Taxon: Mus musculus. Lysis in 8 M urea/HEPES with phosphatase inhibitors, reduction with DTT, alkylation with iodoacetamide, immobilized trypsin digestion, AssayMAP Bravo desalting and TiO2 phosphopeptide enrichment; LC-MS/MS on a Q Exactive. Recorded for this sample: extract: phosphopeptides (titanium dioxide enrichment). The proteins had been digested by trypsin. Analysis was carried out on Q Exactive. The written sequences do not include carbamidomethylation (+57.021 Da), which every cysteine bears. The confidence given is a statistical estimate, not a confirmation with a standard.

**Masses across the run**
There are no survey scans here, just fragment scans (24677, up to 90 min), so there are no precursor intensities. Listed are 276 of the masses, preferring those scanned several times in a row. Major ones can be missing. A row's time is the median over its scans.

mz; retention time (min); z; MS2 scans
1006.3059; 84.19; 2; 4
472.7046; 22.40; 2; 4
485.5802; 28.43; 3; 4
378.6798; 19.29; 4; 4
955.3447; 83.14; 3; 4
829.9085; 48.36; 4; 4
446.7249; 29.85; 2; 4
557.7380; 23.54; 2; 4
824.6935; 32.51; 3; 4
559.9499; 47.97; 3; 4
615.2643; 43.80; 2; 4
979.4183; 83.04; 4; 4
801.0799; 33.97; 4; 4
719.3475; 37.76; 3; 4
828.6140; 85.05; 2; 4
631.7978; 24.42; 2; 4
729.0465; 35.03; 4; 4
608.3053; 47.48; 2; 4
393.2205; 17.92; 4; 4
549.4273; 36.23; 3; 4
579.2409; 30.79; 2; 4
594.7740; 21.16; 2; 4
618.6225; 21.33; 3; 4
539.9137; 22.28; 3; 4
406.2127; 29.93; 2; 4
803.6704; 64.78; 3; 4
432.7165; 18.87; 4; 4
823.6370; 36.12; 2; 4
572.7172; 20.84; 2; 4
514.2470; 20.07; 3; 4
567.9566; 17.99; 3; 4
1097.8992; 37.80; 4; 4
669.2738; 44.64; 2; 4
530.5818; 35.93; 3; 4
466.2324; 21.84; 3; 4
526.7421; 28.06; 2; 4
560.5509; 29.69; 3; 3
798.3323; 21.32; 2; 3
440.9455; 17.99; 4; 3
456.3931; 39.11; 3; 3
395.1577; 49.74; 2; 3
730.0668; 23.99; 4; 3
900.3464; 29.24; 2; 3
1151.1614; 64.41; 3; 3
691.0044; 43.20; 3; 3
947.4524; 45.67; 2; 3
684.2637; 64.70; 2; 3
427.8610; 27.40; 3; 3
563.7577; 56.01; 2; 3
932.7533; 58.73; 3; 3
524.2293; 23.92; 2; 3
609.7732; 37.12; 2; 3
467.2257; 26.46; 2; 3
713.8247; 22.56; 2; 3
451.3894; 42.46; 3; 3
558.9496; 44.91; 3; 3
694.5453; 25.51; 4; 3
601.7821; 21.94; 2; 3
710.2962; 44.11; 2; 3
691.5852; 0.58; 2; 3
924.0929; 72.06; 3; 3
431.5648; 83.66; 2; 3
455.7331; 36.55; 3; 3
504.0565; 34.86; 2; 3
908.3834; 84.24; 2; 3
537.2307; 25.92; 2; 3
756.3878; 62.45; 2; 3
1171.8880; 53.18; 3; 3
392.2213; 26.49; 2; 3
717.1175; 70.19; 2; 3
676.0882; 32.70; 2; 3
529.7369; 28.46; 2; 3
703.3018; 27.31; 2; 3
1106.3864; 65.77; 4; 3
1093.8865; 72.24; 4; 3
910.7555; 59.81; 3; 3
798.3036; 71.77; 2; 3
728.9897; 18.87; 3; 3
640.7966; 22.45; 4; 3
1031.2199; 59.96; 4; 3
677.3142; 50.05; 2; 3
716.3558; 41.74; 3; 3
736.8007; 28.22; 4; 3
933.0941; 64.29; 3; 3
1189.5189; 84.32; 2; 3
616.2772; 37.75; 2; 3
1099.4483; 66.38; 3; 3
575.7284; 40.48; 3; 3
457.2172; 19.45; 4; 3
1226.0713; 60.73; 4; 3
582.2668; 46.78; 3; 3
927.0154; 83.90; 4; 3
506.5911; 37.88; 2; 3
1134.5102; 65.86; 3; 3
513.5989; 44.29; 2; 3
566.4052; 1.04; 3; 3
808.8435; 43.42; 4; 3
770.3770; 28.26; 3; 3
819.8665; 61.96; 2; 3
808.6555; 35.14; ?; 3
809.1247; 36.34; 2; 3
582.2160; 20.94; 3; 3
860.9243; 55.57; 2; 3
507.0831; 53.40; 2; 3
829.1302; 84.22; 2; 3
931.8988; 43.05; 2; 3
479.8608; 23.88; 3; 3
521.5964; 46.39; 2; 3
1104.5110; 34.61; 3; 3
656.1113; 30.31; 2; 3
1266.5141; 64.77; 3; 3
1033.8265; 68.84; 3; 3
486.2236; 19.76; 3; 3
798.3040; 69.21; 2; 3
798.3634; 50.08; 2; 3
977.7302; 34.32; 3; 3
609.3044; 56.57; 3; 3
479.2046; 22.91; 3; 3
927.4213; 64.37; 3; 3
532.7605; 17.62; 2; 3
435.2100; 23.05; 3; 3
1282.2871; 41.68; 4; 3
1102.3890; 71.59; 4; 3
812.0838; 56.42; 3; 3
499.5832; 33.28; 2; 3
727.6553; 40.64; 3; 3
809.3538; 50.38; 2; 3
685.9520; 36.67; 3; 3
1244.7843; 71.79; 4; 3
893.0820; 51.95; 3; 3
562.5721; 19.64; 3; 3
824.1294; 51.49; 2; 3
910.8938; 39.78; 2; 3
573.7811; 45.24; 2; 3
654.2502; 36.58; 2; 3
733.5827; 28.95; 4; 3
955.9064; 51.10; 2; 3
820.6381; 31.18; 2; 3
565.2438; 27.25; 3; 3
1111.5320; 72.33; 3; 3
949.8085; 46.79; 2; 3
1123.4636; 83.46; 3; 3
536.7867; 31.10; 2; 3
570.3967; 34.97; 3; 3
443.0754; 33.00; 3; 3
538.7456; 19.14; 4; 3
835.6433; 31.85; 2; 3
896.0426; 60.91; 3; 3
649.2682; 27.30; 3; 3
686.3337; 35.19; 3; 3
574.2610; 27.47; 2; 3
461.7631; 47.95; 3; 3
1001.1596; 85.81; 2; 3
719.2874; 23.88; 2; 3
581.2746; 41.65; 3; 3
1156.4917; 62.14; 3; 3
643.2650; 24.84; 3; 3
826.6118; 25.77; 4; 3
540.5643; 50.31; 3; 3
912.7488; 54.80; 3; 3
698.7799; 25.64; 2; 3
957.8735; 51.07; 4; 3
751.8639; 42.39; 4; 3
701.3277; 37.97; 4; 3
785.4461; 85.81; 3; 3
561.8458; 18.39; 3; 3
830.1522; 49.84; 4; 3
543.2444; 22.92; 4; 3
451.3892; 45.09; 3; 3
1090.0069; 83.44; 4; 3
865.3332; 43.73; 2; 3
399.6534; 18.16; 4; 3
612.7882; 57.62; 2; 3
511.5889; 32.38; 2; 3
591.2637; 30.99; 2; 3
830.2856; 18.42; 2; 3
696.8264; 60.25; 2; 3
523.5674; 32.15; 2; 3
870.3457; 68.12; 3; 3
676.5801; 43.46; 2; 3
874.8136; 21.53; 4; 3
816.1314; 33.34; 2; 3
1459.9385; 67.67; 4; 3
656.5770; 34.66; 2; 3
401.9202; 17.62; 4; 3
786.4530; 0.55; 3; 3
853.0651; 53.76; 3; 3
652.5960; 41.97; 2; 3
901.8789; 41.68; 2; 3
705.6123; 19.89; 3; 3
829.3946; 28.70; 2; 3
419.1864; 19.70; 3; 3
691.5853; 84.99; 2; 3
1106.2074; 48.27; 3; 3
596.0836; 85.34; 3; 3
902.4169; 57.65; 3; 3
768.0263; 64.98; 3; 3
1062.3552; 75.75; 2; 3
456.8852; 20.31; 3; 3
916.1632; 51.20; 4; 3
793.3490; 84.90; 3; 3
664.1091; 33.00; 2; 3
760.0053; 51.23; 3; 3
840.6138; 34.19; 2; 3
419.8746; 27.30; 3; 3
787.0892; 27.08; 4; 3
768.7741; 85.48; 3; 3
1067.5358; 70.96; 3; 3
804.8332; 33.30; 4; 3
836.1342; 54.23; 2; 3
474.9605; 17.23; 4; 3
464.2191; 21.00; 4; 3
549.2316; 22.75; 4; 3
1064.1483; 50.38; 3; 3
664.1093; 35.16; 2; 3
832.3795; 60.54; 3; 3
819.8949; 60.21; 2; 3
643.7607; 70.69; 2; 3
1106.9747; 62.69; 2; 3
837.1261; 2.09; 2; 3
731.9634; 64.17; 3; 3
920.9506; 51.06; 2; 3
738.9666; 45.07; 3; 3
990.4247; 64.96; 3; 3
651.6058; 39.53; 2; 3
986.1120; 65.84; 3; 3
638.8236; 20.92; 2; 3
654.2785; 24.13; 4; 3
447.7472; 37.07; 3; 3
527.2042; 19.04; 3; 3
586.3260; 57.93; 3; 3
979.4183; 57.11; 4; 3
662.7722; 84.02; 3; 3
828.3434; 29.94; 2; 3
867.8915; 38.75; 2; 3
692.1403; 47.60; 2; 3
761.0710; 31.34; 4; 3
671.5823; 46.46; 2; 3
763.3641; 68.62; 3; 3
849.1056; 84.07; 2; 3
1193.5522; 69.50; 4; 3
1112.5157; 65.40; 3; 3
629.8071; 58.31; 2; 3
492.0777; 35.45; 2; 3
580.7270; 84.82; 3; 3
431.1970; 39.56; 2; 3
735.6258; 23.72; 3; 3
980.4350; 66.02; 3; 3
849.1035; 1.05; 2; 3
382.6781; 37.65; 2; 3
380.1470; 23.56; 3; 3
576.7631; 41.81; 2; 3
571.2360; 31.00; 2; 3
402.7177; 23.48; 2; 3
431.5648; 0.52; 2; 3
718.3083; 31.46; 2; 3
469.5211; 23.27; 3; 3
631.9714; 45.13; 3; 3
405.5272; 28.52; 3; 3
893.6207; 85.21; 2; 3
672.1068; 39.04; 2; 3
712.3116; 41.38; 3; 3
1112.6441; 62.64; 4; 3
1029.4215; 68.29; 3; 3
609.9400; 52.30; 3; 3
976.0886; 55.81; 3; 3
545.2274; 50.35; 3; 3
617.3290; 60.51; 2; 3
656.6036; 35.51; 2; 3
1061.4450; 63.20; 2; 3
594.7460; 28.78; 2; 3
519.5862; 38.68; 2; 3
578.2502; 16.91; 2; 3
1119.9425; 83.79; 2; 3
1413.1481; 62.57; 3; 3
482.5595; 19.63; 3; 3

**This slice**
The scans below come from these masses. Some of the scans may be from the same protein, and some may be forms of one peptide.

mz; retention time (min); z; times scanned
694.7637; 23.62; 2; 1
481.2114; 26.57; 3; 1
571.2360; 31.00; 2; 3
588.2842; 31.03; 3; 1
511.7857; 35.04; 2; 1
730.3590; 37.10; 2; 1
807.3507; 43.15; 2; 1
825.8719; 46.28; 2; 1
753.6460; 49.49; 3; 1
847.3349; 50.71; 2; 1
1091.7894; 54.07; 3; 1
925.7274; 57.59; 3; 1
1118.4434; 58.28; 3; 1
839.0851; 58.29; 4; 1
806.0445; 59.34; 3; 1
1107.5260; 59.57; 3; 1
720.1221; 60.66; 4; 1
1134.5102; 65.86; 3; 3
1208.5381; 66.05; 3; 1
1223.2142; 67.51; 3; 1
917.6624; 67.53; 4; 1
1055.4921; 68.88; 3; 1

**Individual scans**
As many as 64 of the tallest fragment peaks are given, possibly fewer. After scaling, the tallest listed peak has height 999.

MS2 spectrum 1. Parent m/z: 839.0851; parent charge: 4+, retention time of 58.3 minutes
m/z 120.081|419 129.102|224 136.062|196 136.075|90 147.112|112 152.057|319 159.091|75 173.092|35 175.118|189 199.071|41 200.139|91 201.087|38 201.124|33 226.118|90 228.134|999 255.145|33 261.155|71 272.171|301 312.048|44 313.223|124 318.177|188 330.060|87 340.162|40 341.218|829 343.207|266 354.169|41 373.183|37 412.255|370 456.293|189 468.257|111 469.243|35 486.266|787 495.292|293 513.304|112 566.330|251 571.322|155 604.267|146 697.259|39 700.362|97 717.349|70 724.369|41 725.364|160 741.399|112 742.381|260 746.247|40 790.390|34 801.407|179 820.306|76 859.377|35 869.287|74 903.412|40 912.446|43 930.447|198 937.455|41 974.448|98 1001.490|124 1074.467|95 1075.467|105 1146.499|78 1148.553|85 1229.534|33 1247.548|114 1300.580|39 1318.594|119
Fragment matches: y1 +R at 175.118, y2 +P at 272.171, y3 +A at 343.207, y4 +I at 456.293, y5 +D at 571.322, y6 +E at 700.362, y7 +T at 801.407, y8 +E at 930.447, y9 +A at 1001.490, y10 +F at 1148.553, b3 +RTD at 373.183, b12++ at 746.247, y2-NH3 at 255.145, y8-H2O at 912.446, b12-H3PO4++ at 697.259, b14-H2O++ at 869.287, immonium F at 120.081, immonium Y at 136.075
Sequences that fit: {"RTDS[Phospho]THSS[Phospho]NESEYTFSSEFAETEDIAPR": 0.15, "RTDS[Phospho]THS[Phospho]SNESEYTFSSEFAETEDIAPR": 0.10, "RTDS[Phospho]THSSNES[Phospho]EYTFSSEFAETEDIAPR": 0.10, "RTDSTHS[Phospho]S[Phospho]NESEYTFSSEFAETEDIAPR": 0.10}
Source protein: Unconventional myosin-Va (Myo5a, Q99104), if the peptide is right

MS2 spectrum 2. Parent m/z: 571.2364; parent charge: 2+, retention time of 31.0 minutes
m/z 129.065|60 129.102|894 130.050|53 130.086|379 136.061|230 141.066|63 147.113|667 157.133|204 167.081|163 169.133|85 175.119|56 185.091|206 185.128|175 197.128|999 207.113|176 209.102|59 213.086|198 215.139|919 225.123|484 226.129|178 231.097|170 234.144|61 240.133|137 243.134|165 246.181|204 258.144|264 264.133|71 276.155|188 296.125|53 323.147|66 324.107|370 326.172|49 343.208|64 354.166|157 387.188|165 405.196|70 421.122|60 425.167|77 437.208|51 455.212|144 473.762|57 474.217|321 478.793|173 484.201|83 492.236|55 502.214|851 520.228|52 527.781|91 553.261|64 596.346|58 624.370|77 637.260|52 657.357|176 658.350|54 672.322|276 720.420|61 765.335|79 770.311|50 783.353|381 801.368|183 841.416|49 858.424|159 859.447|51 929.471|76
Fragment matches: y1 +K at 147.113, y2 +E at 276.155, y3 +E at 405.196, y4 +S at 492.236, b2 +EL at 243.134, y1-H2O at 129.102, y1-NH3 at 130.086, y2-H2O at 258.144, y3-H2O at 387.188, y4-H2O at 474.217, y6-H3PO4 at 672.322, y7-H3PO4 at 801.368, b2-H2O at 225.123, b3-H2O at 354.166, b4-H3PO4 at 455.212, a2 at 215.139
Sequences that fit: {"ELET[Phospho]PSEEK": 0.90, "ELETPS[Phospho]EEK": 0.05}
Source protein: Brevican core protein (Bcan, Q61361)

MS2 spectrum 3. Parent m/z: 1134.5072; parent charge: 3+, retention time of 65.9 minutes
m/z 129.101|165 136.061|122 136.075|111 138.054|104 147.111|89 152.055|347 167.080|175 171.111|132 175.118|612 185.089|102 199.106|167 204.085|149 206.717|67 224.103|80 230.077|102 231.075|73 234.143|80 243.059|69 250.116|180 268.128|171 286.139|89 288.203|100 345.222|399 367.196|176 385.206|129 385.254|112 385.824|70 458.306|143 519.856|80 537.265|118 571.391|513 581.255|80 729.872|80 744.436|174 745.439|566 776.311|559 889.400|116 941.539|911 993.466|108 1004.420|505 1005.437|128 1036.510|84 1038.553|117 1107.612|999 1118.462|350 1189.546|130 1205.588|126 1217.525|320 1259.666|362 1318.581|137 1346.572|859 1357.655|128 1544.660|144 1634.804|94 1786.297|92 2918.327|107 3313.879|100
Fragment matches: y1 +R at 175.118, y2 +L at 288.203, y3 +G at 345.222, y4 +L at 458.306, y5 +L at 571.391, y9 at 941.539, y11 +PS[Phospho] at 1205.588, b7 at 776.311, b8 +I at 889.400, b9 +N[Deamidated] at 1004.420, b11 +GG at 1118.462, b12 +V at 1217.525, b13 +E at 1346.572, y11-H3PO4 at 1107.612, a13 at 1318.581, internal-PS-H2O at 167.080, internal-LG at 171.111, internal-PS at 185.089, internal-TP at 199.106, internal-ND at 230.077, internal-IN[Deamidated]G at 286.139, internal-PSTV at 385.206
Sequences that fit: {"RDTSSNDIN[Deamidated]GGVEPT[Phospho]PSTVSTPS[Phospho]PSADLLGLR": 0.90}
Source protein: AP-2 complex subunit alpha-1 (Ap2a1, P17426)

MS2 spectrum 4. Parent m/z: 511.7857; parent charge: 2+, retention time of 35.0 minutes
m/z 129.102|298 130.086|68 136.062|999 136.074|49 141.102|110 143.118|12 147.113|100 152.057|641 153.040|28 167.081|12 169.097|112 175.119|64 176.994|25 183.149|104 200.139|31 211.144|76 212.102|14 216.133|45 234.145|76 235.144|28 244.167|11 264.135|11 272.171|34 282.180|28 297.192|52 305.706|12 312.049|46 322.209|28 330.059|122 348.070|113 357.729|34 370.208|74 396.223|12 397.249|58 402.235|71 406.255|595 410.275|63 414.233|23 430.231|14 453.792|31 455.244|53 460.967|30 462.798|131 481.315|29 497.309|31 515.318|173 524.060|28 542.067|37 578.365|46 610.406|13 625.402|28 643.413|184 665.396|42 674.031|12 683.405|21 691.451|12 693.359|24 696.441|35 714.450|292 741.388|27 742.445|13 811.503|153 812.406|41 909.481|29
Fragment matches: y1 +K at 147.113, y2 +S at 234.145, y6 at 741.388, y8 +PA at 909.481, y8++ at 455.244, b2 +LP at 211.144, b3 +A at 282.180, b4 +K at 410.275, y1-H2O at 129.102, y1-NH3 at 130.086, y2-H2O at 216.133, y4-H3PO4 at 402.235, y5-H3PO4 at 515.318, y6-H3PO4 at 643.413, y6-H3PO4++ at 322.209, y7-H3PO4 at 714.450, y7-H3PO4++ at 357.729, y8-H3PO4 at 811.503, y8-H3PO4++ at 406.255, b7-H3PO4 at 691.451, a2 at 183.149, precursor-H3PO4++ at 462.798, internal-PA-CO at 141.102, internal-PA at 169.097, internal-AK at 200.139, internal-PAK at 297.192
Sequences that fit: {"LPAKLS[Phospho]VSK": 0.95}
Source protein: Caveolae-associated protein 1 (Cavin1, O54724)

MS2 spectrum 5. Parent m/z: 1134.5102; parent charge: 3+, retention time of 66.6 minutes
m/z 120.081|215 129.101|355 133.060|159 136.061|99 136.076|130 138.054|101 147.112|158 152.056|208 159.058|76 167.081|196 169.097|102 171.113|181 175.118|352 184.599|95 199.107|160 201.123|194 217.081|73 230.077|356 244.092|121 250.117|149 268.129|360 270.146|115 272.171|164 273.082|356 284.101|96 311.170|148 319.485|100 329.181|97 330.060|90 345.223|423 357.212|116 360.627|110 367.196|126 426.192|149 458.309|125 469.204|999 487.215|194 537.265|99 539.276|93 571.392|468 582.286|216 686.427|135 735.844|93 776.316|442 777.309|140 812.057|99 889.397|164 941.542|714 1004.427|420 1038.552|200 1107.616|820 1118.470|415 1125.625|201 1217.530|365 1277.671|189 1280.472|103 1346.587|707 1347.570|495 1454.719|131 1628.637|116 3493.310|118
The same precursor as scan 3. A modification may sit on another residue here, which would move the fragments between the two sites. Recurring here: scan 3's b11, b12, b13, y1, y3, y4, y5 and y9.
Fragment matches: y1 +R at 175.118, y3 +GL at 345.223, y4 +L at 458.309, y5 +L at 571.392, y6 +D at 686.427, y9 +PSA at 941.542, y11 +PS at 1125.625, b7 at 776.316, b8 +I at 889.397, b9 +N[Deamidated] at 1004.427, b11 +GG at 1118.470, b12 +V at 1217.530, b13 +E at 1346.587, y11-H2O at 1107.616, internal-LG at 171.113, internal-TP at 199.107, internal-TV at 201.123, internal-DT at 217.081, internal-ND at 230.077
Sequences that fit: {"RDTSSNDIN[Deamidated]GGVEPT[Phospho]PSTVS[Phospho]TPSPSADLLGLR": 0.90}
Source protein: AP-2 complex subunit alpha-1 (Ap2a1, P17426)

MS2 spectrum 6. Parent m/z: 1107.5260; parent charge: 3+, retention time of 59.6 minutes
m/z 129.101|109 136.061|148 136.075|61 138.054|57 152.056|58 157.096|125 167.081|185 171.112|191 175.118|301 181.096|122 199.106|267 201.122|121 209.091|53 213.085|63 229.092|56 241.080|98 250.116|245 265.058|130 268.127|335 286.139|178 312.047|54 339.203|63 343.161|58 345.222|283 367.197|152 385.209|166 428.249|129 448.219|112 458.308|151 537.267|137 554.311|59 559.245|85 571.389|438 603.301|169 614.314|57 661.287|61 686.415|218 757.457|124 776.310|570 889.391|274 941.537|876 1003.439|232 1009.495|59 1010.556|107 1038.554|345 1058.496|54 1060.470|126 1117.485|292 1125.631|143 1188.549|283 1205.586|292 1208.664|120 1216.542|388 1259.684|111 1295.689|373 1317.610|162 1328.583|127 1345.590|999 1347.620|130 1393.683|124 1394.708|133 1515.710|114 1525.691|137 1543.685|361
Relative to scan 3, the neutral mass is about 80.94 Da lighter. The peaks in common include scan 3's b7, b8, y1, y3, y4, y5, y9 and y11.
Fragment matches: y1 +R at 175.118, y3 +GL at 345.222, y4 +L at 458.308, y5 +L at 571.389, y6 +D at 686.415, y7 +A at 757.457, y9 +PS at 941.537, y11 +PS[Phospho] at 1205.586, y11++ at 603.301, y13 +ST at 1393.683, b6 at 661.287, b7 +D at 776.310, b8 +I at 889.391, b9 +N at 1003.439, b10 +G at 1060.470, b11 +G at 1117.485, b11++ at 559.245, b12 +V at 1216.542, b13 +E at 1345.590, b15 +PT at 1543.685, b21++ at 1058.496, y10-H3PO4 at 1010.556, y11-NH3 at 1188.549, y11-H3PO4++ at 554.311, y12-H3PO4 at 1208.664, y13-H3PO4 at 1295.689, b13-NH3 at 1328.583, b15-H2O at 1525.691, internal-GV-CO at 129.101, internal-GV at 157.096, internal-LG at 171.112, internal-PT-H2O at 181.096, internal-PT at 199.106, internal-TV at 201.122, internal-NGG at 229.092, internal-PS[Phospho] at 265.058, internal-GVE-H2O at 268.127, internal-GVE at 286.139, internal-NDI at 343.161, internal-PSTV at 385.209
Sequences that fit: {"RDTSSNDINGGVEPTPSTVSTPS[Phospho]PSADLLGLR": 0.98}
Source protein: AP-2 complex subunit alpha-1 (Ap2a1, P17426)

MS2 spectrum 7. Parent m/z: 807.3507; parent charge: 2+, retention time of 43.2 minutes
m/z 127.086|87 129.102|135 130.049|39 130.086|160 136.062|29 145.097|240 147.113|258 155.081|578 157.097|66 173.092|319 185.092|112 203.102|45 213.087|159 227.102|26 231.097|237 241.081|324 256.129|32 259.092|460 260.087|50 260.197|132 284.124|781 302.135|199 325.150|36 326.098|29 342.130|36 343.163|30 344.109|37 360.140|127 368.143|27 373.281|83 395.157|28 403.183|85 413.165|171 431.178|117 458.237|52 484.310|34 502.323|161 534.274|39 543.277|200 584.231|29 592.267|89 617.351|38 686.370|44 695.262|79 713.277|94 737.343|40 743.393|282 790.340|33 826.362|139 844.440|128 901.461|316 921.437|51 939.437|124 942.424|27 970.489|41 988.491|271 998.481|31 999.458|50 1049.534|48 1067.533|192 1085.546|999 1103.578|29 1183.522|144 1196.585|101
Fragment matches: y1 +K at 147.113, y2 +I at 260.197, y3 +L at 373.281, y4 +E at 502.323, y5 +D at 617.351, y8 +TGS[Phospho] at 942.424, y11 +PSG at 1183.522, y11++ at 592.267, b2 +AT at 173.092, b3 +E at 302.135, b4 +E at 431.178, y1-H2O at 129.102, y1-NH3 at 130.086, y4-H2O at 484.310, y6-H3PO4 at 686.370, y7-H3PO4 at 743.393, y8-H3PO4 at 844.440, y9-H3PO4 at 901.461, y10-H3PO4 at 988.491, y11-H3PO4 at 1085.546, y11-H3PO4++ at 543.277, b2-H2O at 155.081, b3-H2O at 284.124, b4-H2O at 413.165, a2 at 145.097, a4 at 403.183, internal-PS-CO at 157.097, internal-PS at 185.092, internal-TE-CO at 203.102, internal-TE-H2O at 213.087, internal-EP at 227.102, internal-TE at 231.097, internal-EE-H2O at 241.081, internal-EE at 259.092, internal-TEE-H2O at 342.130, internal-PSGT at 343.163, internal-TEE at 360.140
Sequences that fit: {"ATEEPSGTGS[Phospho]DELIK": 0.98}
Source protein: Caveolae-associated protein 1 (Cavin1, O54724)

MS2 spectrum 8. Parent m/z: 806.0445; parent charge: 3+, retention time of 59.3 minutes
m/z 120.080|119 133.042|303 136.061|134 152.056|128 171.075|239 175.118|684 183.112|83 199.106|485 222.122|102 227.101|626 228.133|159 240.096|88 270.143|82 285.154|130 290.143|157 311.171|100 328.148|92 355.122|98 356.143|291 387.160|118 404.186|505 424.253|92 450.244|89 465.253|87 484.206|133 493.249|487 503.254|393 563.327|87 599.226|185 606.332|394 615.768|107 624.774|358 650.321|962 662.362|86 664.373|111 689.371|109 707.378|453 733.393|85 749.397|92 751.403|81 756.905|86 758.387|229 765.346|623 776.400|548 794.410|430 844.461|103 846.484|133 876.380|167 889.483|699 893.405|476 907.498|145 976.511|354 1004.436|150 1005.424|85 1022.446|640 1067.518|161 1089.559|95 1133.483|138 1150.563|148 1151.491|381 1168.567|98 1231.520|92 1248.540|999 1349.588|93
Fragment matches: y1 +R at 175.118, y2 +D at 290.143, y3 +N at 404.186, y4 +V at 503.254, y5 +F at 650.321, y6 +D at 765.346, y7 +Q at 893.405, y8 +E at 1022.446, y9 +E at 1151.491, y10 +P at 1248.540, y10++ at 624.774, y11 +T at 1349.588, b2 +[Carbamyl]-AL at 228.133, b3 +G at 285.154, b5 +AH at 493.249, b6 +L at 606.332, b7 +T at 707.378, b8 +S at 794.410, b9 +I at 907.498, b10 +C at 1067.518, b11 +T at 1168.567, y3-NH3 at 387.160, y7-NH3 at 876.380, y8-H2O at 1004.436, y8-NH3 at 1005.424, y9-H2O at 1133.483, y10-NH3 at 1231.520, y10-H2O++ at 615.768, b7-H2O at 689.371, b8-H2O at 776.400, b9-H2O at 889.483, b11-H2O at 1150.563, a5 at 465.253, internal-TP at 199.106, internal-PE at 227.101, internal-TPE at 328.148, internal-PEE at 356.143, internal-PEEQD at 599.226, immonium F at 120.080, immonium C(cam) at 133.042
Sequences that fit: {"[Carbamyl]-ALGAHLTSICTPEEQDFVNDR": 0.85}
Source protein: Brevican core protein (Bcan, Q61361)

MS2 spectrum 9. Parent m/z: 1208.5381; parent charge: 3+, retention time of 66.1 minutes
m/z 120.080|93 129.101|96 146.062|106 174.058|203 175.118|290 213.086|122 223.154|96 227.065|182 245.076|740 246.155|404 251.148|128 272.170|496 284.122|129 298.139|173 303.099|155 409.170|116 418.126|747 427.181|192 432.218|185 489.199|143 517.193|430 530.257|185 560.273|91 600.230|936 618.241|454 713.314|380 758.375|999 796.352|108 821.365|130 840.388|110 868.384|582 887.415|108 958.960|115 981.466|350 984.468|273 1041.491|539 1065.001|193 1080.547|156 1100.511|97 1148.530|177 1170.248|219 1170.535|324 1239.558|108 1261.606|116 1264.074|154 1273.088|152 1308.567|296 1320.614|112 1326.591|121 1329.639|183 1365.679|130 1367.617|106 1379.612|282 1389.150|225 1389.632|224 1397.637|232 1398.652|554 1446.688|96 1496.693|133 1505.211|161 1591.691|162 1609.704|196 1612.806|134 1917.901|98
Fragment matches: y1 +R at 175.118, y2 +A at 246.155, y4 +GE at 432.218, y5 +Q at 560.273, y7 +PT at 758.375, y8 +E at 887.415, y9 +P at 984.468, y10 +G at 1041.491, y11 +E at 1170.535, b1 +[Acetyl]-M at 174.058, b2 +E at 303.099, b3 +D at 418.126, b4 +V at 517.193, b5 +T at 618.241, b7 +LH at 868.384, b8 +I at 981.466, b11 +VER at 1365.679, b16++ at 958.960, b18++ +PD at 1065.001, b19++ +A at 1100.511, y12-H3PO4 at 1239.558, y13-H3PO4 at 1326.591, y16-H3PO4 at 1609.704, y24-H3PO4++ at 1273.088, y28-H3PO4++ at 1505.211, b5-H2O at 600.230, b6-H2O at 713.314, a1 at 146.062, a4 at 489.199, a7 at 840.388, internal-PD at 213.086, internal-LH-CO at 223.154, internal-ED-H2O at 227.065, internal-ED at 245.076, internal-LH at 251.148, internal-PDA at 284.122, immonium F at 120.080
Sequences that fit: {"[Acetyl]-MEDVTLHIVERPYSGFPDASS[Phospho]EGPEPTQGEAR": 0.85, "[Acetyl]-MEDVTLHIVERPYSGFPDAS[Phospho]SEGPEPTQGEAR": 0.10}
Source protein: Caveolae-associated protein 1 (Cavin1, O54724)

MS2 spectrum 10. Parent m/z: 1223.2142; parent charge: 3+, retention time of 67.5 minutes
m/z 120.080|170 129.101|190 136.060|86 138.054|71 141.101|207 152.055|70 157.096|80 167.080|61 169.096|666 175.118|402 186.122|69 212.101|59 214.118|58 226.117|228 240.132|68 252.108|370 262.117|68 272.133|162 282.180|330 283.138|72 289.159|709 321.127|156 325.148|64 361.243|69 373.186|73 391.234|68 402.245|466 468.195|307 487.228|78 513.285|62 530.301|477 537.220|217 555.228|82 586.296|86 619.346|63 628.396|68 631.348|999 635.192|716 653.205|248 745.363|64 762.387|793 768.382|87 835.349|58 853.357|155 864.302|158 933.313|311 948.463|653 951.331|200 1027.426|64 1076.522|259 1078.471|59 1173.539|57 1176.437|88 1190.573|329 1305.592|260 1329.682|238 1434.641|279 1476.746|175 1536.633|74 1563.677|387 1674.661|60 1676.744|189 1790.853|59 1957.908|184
Fragment matches: y1 +R at 175.118, y2 +N at 289.159, y3 +I at 402.245, y4 +Q at 530.301, y5 +T at 631.348, y6 +M at 762.387, y7 +W at 948.463, y8 +Q at 1076.522, y9 +N at 1190.573, y10 +D at 1305.592, y11 +E at 1434.641, y12 +E at 1563.677, y13 +L at 1676.744, y16 +PAL at 1957.908, b2 +HN at 252.108, b5 +S[Phospho]FS at 653.205, b7 +PN at 864.302, b8 +S at 951.331, b10 +PQ at 1176.437, b13 +FNV at 1536.633, y2-NH3 at 272.133, y6-NH3 at 745.363, y6-NH3++ at 373.186, y9-NH3 at 1173.539, b3-H3PO4 at 321.127, b4-H3PO4 at 468.195, b5-H3PO4 at 555.228, b5-H2O at 635.192, b8-H3PO4 at 853.357, b8-H2O at 933.313, b10-H3PO4 at 1078.471, internal-PA-CO at 141.101, internal-PA at 169.096, internal-NV-CO at 186.122, internal-PN at 212.101, internal-NV at 214.118, internal-PQ at 226.117, internal-FN at 262.117, internal-PAL at 282.180, internal-PQFN at 487.228, internal-PQFNV at 586.296, immonium F at 120.080
Sequences that fit: {"HNS[Phospho]FSPNSPQFNVSSPALLEEDNQWMTQINR": 0.60, "HNSFS[Phospho]PNSPQFNVSSPALLEEDNQWMTQINR": 0.40}
Source protein: N-terminal EF-hand calcium-binding protein 1 (Necab1, Q8BG18)

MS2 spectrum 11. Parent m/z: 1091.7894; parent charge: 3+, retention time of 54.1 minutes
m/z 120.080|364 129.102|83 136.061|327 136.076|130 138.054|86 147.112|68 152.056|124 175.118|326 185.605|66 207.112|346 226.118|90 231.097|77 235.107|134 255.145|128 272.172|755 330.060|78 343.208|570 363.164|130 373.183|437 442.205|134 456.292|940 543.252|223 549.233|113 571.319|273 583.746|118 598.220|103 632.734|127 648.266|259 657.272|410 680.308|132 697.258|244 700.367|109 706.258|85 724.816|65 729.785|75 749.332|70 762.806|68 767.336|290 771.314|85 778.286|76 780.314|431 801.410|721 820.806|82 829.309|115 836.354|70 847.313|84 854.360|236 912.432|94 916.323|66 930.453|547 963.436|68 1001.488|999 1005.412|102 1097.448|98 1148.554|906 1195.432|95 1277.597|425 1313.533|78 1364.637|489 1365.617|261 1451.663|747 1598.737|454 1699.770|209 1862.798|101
Fragment matches: y1 +R at 175.118, y2 +P at 272.172, y3 +A at 343.208, y4 +I at 456.292, y5 +D at 571.319, y6 +E at 700.367, y7 +T at 801.410, y8 +E at 930.453, y9 +A at 1001.488, y10 +F at 1148.554, y11 +E at 1277.597, y12 +S at 1364.637, y13 +S at 1451.663, y14 +F at 1598.737, y15 +T at 1699.770, b3 +RTD at 373.183, b6 +S[Phospho]TH at 778.286, b10 at 1195.432, b10++ at 598.220, b12++ +SE at 706.258, y2-NH3 at 255.145, y8-H2O at 912.432, b4-H3PO4 at 442.205, b5-H3PO4 at 543.252, b6-H3PO4 at 680.308, b7-H3PO4 at 767.336, b7-H2O at 847.313, b10-H3PO4 at 1097.448, b10-H3PO4++ at 549.233, b11-H2O++ at 632.734, b12-H3PO4 at 1313.533, b12-H3PO4++ at 657.272, b12-H2O++ at 697.258, b14-H2O++ at 829.309, internal-FS-CO at 207.112, internal-ET at 231.097, internal-FS at 235.107, immonium F at 120.080, immonium Y at 136.076
Sequences that fit: {"RTDS[Phospho]THSSNESEYTFSSEFAETEDIAPR": 0.75, "RTDST[Phospho]HSSNESEYTFSSEFAETEDIAPR": 0.10, "RTDSTHS[Phospho]SNESEYTFSSEFAETEDIAPR": 0.05}
Source protein: Unconventional myosin-Va (Myo5a, Q99104)

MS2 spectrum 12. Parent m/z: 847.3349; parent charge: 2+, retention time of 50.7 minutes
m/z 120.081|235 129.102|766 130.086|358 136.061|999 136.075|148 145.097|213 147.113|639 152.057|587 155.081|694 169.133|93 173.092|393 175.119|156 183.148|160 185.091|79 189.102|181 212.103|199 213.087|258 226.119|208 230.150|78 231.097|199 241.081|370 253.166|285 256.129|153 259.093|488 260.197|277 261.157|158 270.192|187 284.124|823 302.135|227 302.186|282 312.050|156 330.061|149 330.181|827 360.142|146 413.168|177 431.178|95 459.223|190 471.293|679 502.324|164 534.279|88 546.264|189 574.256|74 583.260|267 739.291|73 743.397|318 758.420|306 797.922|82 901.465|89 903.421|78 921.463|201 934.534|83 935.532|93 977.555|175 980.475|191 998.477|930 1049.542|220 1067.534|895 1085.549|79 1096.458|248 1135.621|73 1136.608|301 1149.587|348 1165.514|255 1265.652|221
Against scan 7, this peptide measures about 79.97 Da heavier. The peaks in common include that scan's b2, b3, b4, y1, y2 and y4.
Fragment matches: y1 +K at 147.113, y2 +I at 260.197, y4 +EL at 502.324, b2 +AT at 173.092, b3 +E at 302.135, b4 +E at 431.178, y1-H2O at 129.102, y1-NH3 at 130.086, y7-H3PO4 at 743.397, y9-H3PO4 at 901.465, y11-H3PO4 at 1165.514, y11-H3PO4++ at 583.260, b2-H2O at 155.081, b3-H2O at 284.124, b4-H2O at 413.168, a2 at 145.097, internal-TEE at 360.142
Sequences that fit: {"ATEEPS[Phospho]GTGS[Phospho]DELIK": 0.90, "ATEEPS[Phospho]GT[Phospho]GSDELIK": 0.05}
Source protein: Caveolae-associated protein 1 (Cavin1, O54724)

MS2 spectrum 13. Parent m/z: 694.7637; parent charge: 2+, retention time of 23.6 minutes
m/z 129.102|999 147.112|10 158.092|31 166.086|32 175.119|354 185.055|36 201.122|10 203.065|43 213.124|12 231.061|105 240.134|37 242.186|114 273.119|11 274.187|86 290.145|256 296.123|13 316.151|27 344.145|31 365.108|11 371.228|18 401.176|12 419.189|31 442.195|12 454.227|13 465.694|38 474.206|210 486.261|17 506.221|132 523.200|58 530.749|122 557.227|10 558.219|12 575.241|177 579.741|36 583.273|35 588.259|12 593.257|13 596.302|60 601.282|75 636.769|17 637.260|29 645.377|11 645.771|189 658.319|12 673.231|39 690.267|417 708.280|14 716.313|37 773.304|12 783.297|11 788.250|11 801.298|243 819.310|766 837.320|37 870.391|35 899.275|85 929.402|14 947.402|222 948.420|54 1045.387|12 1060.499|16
Fragment matches: y1 +R at 175.119, y2 +D at 290.145, y3 +E at 419.189, y4 +S at 506.221, y5 +S[Phospho] at 673.231, y6 +D at 788.250, y8 +KE at 1045.387, y8++ at 523.200, y9++ +L at 579.741, y10++ +D at 637.260, b2 +DD at 231.061, b3 +L at 344.145, b5 +KE at 601.282, b6 +D at 716.313, y1-NH3 at 158.092, y2-NH3 at 273.119, y3-H2O at 401.176, y5-H3PO4 at 575.241, y6-H3PO4 at 690.267, y7-H3PO4 at 819.310, y7-H2O at 899.275, y8-H3PO4 at 947.402, y8-H3PO4++ at 474.206, y9-H3PO4 at 1060.499, y9-H3PO4++ at 530.749, y10-H3PO4++ at 588.259, b4-H2O at 454.227, b5-H2O at 583.273, a2 at 203.065, a3 at 316.151, precursor-H3PO4++ at 645.771, internal-LK at 242.186, internal-LKE at 371.228
Sequences that fit: {"DDLKEDS[Phospho]SEDR": 0.95}
Source protein: Brevican core protein (Bcan, Q61361)

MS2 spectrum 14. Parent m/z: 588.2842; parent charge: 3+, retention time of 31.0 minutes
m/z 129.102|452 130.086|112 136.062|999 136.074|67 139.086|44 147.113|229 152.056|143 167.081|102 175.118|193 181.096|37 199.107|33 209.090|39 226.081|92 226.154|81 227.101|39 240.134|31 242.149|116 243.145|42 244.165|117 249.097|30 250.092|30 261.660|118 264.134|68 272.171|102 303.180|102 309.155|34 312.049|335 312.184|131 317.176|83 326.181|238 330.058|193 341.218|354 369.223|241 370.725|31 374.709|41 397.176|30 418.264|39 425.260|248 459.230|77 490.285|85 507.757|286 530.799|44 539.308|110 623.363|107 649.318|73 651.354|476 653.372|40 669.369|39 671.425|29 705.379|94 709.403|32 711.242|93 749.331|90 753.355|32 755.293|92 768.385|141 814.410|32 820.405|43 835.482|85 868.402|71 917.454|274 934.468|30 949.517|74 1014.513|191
Fragment matches: y1 +K at 147.113, y4 +SAL at 418.264, y7 +SAE at 705.379, y8 +D at 820.405, y9 +P at 917.454, y9++ at 459.230, y10 +P at 1014.513, y10++ at 507.757, b6 at 749.331, y1-H2O at 129.102, y1-NH3 at 130.086, b4-H3PO4 at 425.260, b5-H3PO4++ at 261.660, b6-H3PO4 at 651.354, b6-H3PO4++ at 326.181, b7-H3PO4++ at 374.709
Sequences that fit: {"RKAS[Phospho]PEPPDSAESALK": 0.99}
Source protein: Probable E3 ubiquitin-protein ligase IRF2BPL (Irf2bpl, Q8K3X4)

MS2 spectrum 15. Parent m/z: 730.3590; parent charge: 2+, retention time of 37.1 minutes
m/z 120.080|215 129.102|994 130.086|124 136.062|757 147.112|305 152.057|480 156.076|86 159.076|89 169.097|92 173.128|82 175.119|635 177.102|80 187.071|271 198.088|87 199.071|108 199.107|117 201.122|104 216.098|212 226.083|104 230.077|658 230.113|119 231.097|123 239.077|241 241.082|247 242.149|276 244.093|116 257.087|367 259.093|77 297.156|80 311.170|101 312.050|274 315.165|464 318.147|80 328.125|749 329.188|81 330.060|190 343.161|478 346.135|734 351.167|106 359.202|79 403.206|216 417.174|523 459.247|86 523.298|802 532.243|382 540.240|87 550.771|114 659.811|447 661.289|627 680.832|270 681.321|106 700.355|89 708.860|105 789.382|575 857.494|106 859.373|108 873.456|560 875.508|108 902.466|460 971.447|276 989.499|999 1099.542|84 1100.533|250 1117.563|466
Fragment matches: y1 +R at 175.119, y3 +NN at 403.206, y4 +E at 532.243, y5 +E at 661.289, y6 +K at 789.382, y7 +L at 902.466, y8 +S at 989.499, y9 +Q at 1117.563, b2 +[Carbamyl]-GE at 230.077, b3 +I at 343.161, y9-H2O at 1099.542, y9-NH3 at 1100.533, y9-NH3++ at 550.771, b5-H2O at 540.240, a3 at 315.165
Sequences that fit: {"[Carbamyl]-GEIQSLKEENNR": 0.85}
Source protein: Unconventional myosin-Va (Myo5a, Q99104)

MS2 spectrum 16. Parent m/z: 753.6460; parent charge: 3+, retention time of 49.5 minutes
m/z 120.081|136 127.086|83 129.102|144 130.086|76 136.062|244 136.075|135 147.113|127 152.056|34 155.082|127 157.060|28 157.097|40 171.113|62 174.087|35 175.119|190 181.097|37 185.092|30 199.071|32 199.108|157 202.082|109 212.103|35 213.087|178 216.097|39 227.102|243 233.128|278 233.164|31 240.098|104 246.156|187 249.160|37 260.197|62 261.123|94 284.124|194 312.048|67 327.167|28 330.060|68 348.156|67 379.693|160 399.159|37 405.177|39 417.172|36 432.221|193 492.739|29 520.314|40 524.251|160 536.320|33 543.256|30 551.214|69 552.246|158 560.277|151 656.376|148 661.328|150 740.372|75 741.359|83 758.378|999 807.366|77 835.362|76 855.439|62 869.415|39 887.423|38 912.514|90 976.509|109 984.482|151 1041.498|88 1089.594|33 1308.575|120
Relative to scan 9, this peptide measures about 1364.68 Da lighter. The peaks in common include that scan's y1, y2, y4, y5, y7, y8, y9 and y10.
Fragment matches: y1 +R at 175.119, y2 +A at 246.156, y4 +GE at 432.221, y5 +Q at 560.277, y6 +T at 661.328, y7 +P at 758.378, y7++ at 379.693, y8 +E at 887.423, y9 +P at 984.482, y9++ at 492.739, y10 +G at 1041.498, b2 +PY at 261.123, b3 +S at 348.156, b4 +G at 405.177, b5 +F at 552.246, b8 +PDA at 835.362, y5-NH3 at 543.256, y7-H2O at 740.372, y7-NH3 at 741.359, y8-H2O at 869.415, a2 at 233.128, a5 at 524.251, a8 at 807.366, internal-GP-CO at 127.086, internal-GP at 155.082, internal-PT-CO at 171.113, internal-PT-H2O at 181.097, internal-PD-CO at 185.092, internal-PT at 199.108, internal-PD at 213.087, internal-PE at 227.102, internal-PDA at 284.124, internal-PTQ at 327.167, immonium F at 120.081, immonium Y at 136.075
Sequences that fit: {"PYSGFPDASS[Phospho]EGPEPTQGEAR": 0.55, "PYSGFPDAS[Phospho]SEGPEPTQGEAR": 0.45}
Source protein: Caveolae-associated protein 1 (Cavin1, O54724)

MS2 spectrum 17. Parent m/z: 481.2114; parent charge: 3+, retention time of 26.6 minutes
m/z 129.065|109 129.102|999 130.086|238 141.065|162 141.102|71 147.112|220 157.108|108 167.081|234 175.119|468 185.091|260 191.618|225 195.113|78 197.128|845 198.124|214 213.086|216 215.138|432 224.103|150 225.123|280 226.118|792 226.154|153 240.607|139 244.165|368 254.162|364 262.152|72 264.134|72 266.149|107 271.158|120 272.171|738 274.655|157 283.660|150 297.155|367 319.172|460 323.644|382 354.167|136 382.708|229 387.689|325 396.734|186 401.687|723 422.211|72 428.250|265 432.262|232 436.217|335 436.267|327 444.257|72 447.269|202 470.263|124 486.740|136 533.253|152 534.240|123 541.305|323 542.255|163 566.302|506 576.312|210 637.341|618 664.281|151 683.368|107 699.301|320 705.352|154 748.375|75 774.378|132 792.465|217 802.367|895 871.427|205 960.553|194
Compared with scan 2, the neutral mass is about 300.15 Da heavier. Moved by the same mass: scan 2's y1 to 447.269 (y4 here), y2 to 576.312 (y5 here), y3 to 705.352 (y6 here).
Fragment matches: y1 +R at 175.119, y3 +SG at 319.172, y4 +K at 447.269, y5 +E at 576.312, y6 +E at 705.352, y1-H2O at 157.108, y7-H3PO4 at 774.378, y7-H3PO4++ at 387.689, y8-H3PO4 at 871.427, y8-H3PO4++ at 436.217, y9-H3PO4++ at 486.740, b2-H2O at 225.123, b3-H2O at 354.167, a2 at 215.138
Sequences that fit: {"ELETPS[Phospho]EEKSGR": 0.99}
Source protein: Brevican core protein (Bcan, Q61361)

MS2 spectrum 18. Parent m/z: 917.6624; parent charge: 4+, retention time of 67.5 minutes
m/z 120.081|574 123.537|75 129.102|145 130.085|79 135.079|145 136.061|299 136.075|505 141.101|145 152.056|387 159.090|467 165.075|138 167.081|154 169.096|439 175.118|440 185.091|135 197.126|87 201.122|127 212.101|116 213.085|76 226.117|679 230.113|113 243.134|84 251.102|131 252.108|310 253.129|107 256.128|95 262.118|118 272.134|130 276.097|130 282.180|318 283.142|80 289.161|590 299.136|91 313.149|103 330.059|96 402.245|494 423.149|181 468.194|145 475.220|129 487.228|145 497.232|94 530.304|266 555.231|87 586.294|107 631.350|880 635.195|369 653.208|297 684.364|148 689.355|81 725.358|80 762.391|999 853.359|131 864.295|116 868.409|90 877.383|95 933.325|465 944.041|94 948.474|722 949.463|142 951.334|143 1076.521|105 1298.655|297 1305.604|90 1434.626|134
Fragment matches: y1 +R at 175.118, y2 +N at 289.161, y3 +I at 402.245, y4 +Q at 530.304, y5 +T at 631.350, y6 +M at 762.391, y7 +W at 948.474, y8 +Q at 1076.521, y10 +DN at 1305.604, y11 +E at 1434.626, b2 +HN at 252.108, b5 +SFS[Phospho] at 653.208, b7 +PN at 864.295, b8 +S at 951.334, y2-NH3 at 272.134, b4-H2O at 468.194, b5-H3PO4 at 555.231, b5-H2O at 635.195, b8-H3PO4 at 853.359, b8-H2O at 933.325, internal-PA-CO at 141.101, internal-SP-H2O at 167.081, internal-PA at 169.096, internal-SP at 185.091, internal-PN at 212.101, internal-PQ at 226.117, internal-TQ at 230.113, internal-LE at 243.134, internal-SPA at 256.128, internal-FN at 262.118, internal-PAL at 282.180, internal-PNS at 299.136, internal-SPQ at 313.149, internal-PQFN at 487.228, internal-PQFNV at 586.294, immonium F at 120.081, immonium W at 159.090
Sequences that fit: {"HNSFS[Phospho]PNSPQFNVSSPALLEEDNQWMTQINR": 0.45, "HNS[Phospho]FSPNSPQFNVSSPALLEEDNQWMTQINR": 0.45}
Source protein: N-terminal EF-hand calcium-binding protein 1 (Necab1, Q8BG18)

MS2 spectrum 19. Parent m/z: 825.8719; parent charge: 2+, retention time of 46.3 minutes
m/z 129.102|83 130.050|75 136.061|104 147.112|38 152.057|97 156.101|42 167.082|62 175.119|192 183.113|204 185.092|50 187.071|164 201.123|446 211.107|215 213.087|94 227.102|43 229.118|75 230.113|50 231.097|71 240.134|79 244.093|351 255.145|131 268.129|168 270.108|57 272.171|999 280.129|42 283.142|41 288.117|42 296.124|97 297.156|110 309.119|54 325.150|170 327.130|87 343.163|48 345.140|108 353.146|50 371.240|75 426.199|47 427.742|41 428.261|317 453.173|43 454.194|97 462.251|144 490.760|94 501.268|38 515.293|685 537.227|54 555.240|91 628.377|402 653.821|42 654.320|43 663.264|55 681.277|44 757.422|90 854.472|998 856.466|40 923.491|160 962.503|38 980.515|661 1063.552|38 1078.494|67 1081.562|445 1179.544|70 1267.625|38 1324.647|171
Fragment matches: y1 +R at 175.119, y2 +P at 272.171, y3 +V at 371.240, y4 +G at 428.261, y5 +S at 515.293, y6 +L at 628.377, y7 +E at 757.422, y8 +P at 854.472, y8++ at 427.742, y10 +GS[Phospho] at 1078.494, y11 +T at 1179.544, b2 +EV at 229.118, b4 +GG at 343.163, y2-NH3 at 255.145, y9-H3PO4 at 923.491, y9-H3PO4++ at 462.251, y10-H3PO4 at 980.515, y10-H3PO4++ at 490.760, y11-H3PO4 at 1081.562, y13-H3PO4 at 1267.625, y14-H3PO4 at 1324.647, b2-H2O at 211.107, b3-H2O at 268.129, b4-H2O at 325.150, b5-H2O at 454.194, b6-H2O at 555.240, a2 at 201.123, internal-GE at 187.071, internal-ET-H2O at 213.087, internal-PE at 227.102, internal-ET at 231.097, internal-GGE at 244.093, internal-GET-H2O at 270.108, internal-GET at 288.117, internal-GGET at 345.140
Sequences that fit: {"EVGGETGS[Phospho]PELSGVPR": 0.99}
Source protein: Brevican core protein (Bcan, Q61361)

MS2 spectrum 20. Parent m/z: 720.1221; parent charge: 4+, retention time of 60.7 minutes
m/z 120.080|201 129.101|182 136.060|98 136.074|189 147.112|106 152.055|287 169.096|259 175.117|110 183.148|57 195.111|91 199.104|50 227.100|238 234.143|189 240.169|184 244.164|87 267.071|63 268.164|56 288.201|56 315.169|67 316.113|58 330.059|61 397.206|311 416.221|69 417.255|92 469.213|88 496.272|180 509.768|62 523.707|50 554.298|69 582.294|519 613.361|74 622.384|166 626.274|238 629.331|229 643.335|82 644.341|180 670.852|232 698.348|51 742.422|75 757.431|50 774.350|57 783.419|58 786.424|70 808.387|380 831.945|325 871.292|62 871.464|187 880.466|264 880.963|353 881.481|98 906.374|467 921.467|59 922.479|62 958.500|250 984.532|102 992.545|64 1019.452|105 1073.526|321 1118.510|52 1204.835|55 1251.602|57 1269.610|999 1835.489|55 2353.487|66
Fragment matches: y1 +R at 175.117, y3 +NK at 417.255, y5 +PD at 629.331, y5++ at 315.169, y6 +L at 742.422, y7 +E at 871.464, y8 +L at 984.532, y13++ at 783.419, y14++ +P at 831.945, y15++ +P at 880.466, b7 at 906.374, b8 +I at 1019.452, b9 +V at 1118.510, b4-H3PO4 at 469.213, b5-H3PO4 at 582.294, b7-H3PO4 at 808.387, b8-H3PO4 at 921.467, immonium F at 120.080, y15++ 13C at 880.963
Sequences that fit: {"RENS[Phospho]LPEIVPPPFHTVLELPDNKR": 0.99}
Source protein: Rho GTPase-activating protein 31 (Arhgap31, A6X8Z5)

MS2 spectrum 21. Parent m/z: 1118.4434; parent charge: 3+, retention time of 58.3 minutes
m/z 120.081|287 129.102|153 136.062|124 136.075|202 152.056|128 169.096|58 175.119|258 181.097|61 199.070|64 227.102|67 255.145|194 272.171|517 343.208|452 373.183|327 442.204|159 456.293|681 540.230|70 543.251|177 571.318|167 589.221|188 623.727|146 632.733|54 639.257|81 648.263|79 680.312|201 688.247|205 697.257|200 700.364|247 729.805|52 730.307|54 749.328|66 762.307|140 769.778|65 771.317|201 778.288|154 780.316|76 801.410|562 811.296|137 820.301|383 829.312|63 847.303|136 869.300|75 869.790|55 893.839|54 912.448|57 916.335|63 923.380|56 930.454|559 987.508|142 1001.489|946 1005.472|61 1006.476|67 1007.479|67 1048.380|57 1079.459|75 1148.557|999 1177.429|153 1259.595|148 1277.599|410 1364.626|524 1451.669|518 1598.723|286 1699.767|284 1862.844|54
Fragment matches: y1 +R at 175.119, y2 +P at 272.171, y3 +A at 343.208, y4 +I at 456.293, y5 +D at 571.318, y6 +E at 700.364, y7 +T at 801.410, y8 +E at 930.454, y9 +A at 1001.489, y10 +F at 1148.557, y11 +E at 1277.599, y12 +S at 1364.626, y13 +S at 1451.669, y14 +F at 1598.723, y15 +T at 1699.767, y16 +Y at 1862.844, b3 +RTD at 373.183, b6 +S[Phospho]TH at 778.288, y2-NH3 at 255.145, y8-H2O at 912.448, y11-H2O at 1259.595, b4-H3PO4 at 442.204, b5-H3PO4 at 543.251, b6-H3PO4 at 680.312, b7-H3PO4 at 847.303, b9-H3PO4 at 1048.380, b10-H3PO4 at 1177.429, b10-H3PO4++ at 589.221, b11-H3PO4++ at 632.733, b12-H3PO4++ at 697.257, b14-H3PO4++ at 829.312, b14-H2O++ at 869.300, b14-NH3++ at 869.790, internal-AP at 169.096, immonium F at 120.081, immonium Y at 136.075
Sequences that fit: {"RTDS[Phospho]THS[Phospho]SNESEYTFSSEFAETEDIAPR": 0.60, "RTDS[Phospho]THSS[Phospho]NESEYTFSSEFAETEDIAPR": 0.25, "RTDST[Phospho]HS[Phospho]SNESEYTFSSEFAETEDIAPR": 0.05}
Source protein: Unconventional myosin-Va (Myo5a, Q99104)

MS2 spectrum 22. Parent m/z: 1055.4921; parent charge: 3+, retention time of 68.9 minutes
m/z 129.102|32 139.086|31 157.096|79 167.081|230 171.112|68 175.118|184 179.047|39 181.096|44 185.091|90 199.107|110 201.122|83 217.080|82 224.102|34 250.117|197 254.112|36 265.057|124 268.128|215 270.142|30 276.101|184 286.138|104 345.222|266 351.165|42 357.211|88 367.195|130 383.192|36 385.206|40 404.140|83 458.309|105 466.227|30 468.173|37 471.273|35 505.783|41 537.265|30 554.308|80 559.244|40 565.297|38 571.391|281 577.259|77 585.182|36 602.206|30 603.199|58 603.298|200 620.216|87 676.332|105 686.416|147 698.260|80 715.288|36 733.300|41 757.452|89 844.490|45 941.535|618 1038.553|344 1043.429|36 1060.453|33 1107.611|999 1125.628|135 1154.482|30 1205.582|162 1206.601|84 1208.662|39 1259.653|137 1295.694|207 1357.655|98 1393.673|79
Compared with scan 6, the neutral mass is about 156.10 Da lighter. Recurring here: scan 6's y4, y5, y6, y7, y9, y11, y11++ and y13. Moved by the same mass: scan 6's b7 to 620.216 (b6 here), b8 to 733.300 (b7 here), b12 to 1060.453 (b11 here).
Fragment matches: y1 +R at 175.118, y3 +GL at 345.222, y4 +L at 458.309, y5 +L at 571.391, y6 +D at 686.416, y7 +A at 757.452, y8 +S at 844.490, y9 +P at 941.535, y9++ at 471.273, y11 +PS[Phospho] at 1205.582, y11++ at 603.298, y13 +ST at 1393.673, b2 +DT at 217.080, b6 at 620.216, b7 +I at 733.300, b11 at 1060.453, y10-H3PO4++ at 505.783, y11-H3PO4 at 1107.611, y11-H3PO4++ at 554.308, y12-H3PO4 at 1208.662, y13-H3PO4 at 1295.694, b6-H2O at 602.206, b6-NH3 at 603.199, b7-H2O at 715.288, b11-NH3 at 1043.429, internal-GV-CO at 129.102, internal-GV at 157.096, internal-PS-H2O at 167.081, internal-LG at 171.112, internal-PT-H2O at 181.096, internal-PS at 185.091, internal-PT at 199.107, internal-TV at 201.122, internal-PS[Phospho] at 265.057, internal-GVE-H2O at 268.128, internal-GVE at 286.138, internal-GVEP at 383.192, internal-PSTV at 385.206, internal-SSND at 404.140
Sequences that fit: {"DTSSNDINGGVEPTPSTVSTPS[Phospho]PSADLLGLR": 0.99}
Source protein: AP-2 complex subunit alpha-1 (Ap2a1, P17426)

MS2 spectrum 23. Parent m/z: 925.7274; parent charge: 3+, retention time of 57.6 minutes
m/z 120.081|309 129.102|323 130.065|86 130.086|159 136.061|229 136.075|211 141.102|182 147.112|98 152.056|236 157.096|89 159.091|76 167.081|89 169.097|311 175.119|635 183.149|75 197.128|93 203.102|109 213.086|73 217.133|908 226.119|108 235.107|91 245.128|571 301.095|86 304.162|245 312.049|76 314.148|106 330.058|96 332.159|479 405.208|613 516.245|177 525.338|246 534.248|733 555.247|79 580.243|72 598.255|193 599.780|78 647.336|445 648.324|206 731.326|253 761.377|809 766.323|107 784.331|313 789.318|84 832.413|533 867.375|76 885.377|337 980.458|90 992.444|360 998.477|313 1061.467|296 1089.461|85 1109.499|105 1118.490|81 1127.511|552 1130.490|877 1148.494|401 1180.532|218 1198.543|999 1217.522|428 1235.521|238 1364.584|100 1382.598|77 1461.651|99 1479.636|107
Fragment matches: y1 +R at 175.119, y2 +E at 304.162, y3 +T at 405.208, y4 +E at 534.248, y5 +L at 647.336, y6 +N at 761.377, y7 +A at 832.413, y8 +C at 992.444, y13++ at 789.318, y18++ at 1089.461, b2 +TT at 203.102, b6 at 598.255, b7 +W at 784.331, b8 +T at 885.377, b9 +L at 998.477, b10 +E at 1127.511, b11 +A at 1198.543, b11++ at 599.780, y4-H2O at 516.245, y9-H3PO4 at 1061.467, y10-H3PO4 at 1148.494, y11-H3PO4 at 1235.521, y12-H3PO4 at 1382.598, y13-H3PO4 at 1479.636, b6-H2O at 580.243, b7-H2O at 766.323, b8-H2O at 867.375, b9-H2O at 980.458, b10-H2O at 1109.499, b10-H2O++ at 555.247, b11-H2O at 1180.532, internal-AP-CO at 141.102, internal-AP at 169.097, internal-PF-CO at 217.133, internal-FS at 235.107, internal-PF at 245.128, internal-PFS-H2O at 314.148, internal-PFS at 332.159, immonium F at 120.081, immonium W at 159.091
Sequences that fit: {"TTGNSHWTLEAPFSSS[Phospho]CANLETER": 0.90, "TTGNSHWTLEAPFSS[Phospho]SCANLETER": 0.05}
Source protein: Rho GTPase-activating protein 31 (Arhgap31, A6X8Z5)

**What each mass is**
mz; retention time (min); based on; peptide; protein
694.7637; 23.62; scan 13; DDLKEDS[Phospho]SEDR; Bcan
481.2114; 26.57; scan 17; ELETPS[Phospho]EEKSGR; Bcan
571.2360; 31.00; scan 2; ELET[Phospho]PSEEK (site uncertain); Bcan
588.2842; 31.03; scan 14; RKAS[Phospho]PEPPDSAESALK; Irf2bpl
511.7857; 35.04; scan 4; LPAKLS[Phospho]VSK; Cavin1
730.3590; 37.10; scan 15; [Carbamyl]-GEIQSLKEENNR; Myo5a
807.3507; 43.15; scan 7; ATEEPSGTGS[Phospho]DELIK; Cavin1
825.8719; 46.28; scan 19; EVGGETGS[Phospho]PELSGVPR; Bcan
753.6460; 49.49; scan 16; PYSGFPDASS[Phospho]EGPEPTQGEAR (site uncertain); Cavin1
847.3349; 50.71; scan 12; ATEEPS[Phospho]GTGS[Phospho]DELIK (site uncertain); Cavin1
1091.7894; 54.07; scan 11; RTDS[Phospho]THSSNESEYTFSSEFAETEDIAPR (site uncertain); Myo5a
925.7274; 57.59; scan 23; TTGNSHWTLEAPFSSS[Phospho]CANLETER (site uncertain); Arhgap31
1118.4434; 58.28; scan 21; RTDS[Phospho]THS[Phospho]SNESEYTFSSEFAETEDIAPR (site uncertain); Myo5a
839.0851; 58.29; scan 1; RTDS[Phospho]THSS[Phospho]NESEYTFSSEFAETEDIAPR (only a guess); Myo5a, if the peptide is right
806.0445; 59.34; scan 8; [Carbamyl]-ALGAHLTSICTPEEQDFVNDR; Bcan
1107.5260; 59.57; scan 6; RDTSSNDINGGVEPTPSTVSTPS[Phospho]PSADLLGLR; Ap2a1
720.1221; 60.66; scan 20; RENS[Phospho]LPEIVPPPFHTVLELPDNKR; Arhgap31
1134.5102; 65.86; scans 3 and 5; RDTSSNDIN[Deamidated]GGVEPT[Phospho]PSTVSTPS[Phospho]PSADLLGLR; Ap2a1
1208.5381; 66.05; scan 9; [Acetyl]-MEDVTLHIVERPYSGFPDASS[Phospho]EGPEPTQGEAR (site uncertain); Cavin1
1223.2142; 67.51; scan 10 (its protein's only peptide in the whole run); HNS[Phospho]FSPNSPQFNVSSPALLEEDNQWMTQINR (site uncertain); Necab1 (rests on one peptide)
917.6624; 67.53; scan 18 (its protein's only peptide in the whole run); HNSFS[Phospho]PNSPQFNVSSPALLEEDNQWMTQINR (site uncertain); Necab1 (rests on one peptide)
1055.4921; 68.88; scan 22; DTSSNDINGGVEPTPSTVSTPS[Phospho]PSADLLGLR; Ap2a1

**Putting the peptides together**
- Scans 2, 8, 13, 17 and 19: 5 peptides of Brevican core protein (Bcan, Q61361). These scans cover residues 23-33, 539-554, 582-593 and 694-714 of its 883 residues.
- Scans 3, 5, 6 and 22: 2 peptides of AP-2 complex subunit alpha-1 (Ap2a1, P17426). These scans cover residues 633-664 of its 977 residues.
- Scans 4, 7, 9, 12 and 16: 4 peptides of Caveolae-associated protein 1 (Cavin1, O54724). These scans cover residues 1-47 and 164-172 of its 392 residues.
- Scans 11, 15 and 21: 2 peptides of Unconventional myosin-Va (Myo5a, Q99104). These scans cover residues 1112-1139 and 1342-1353 of its 1853 residues. Scan 1 may belong here too.
- Scans 20 and 23: 2 peptides of Rho GTPase-activating protein 31 (Arhgap31, A6X8Z5). These scans cover residues 269-292 and 946-969 of its 1425 residues.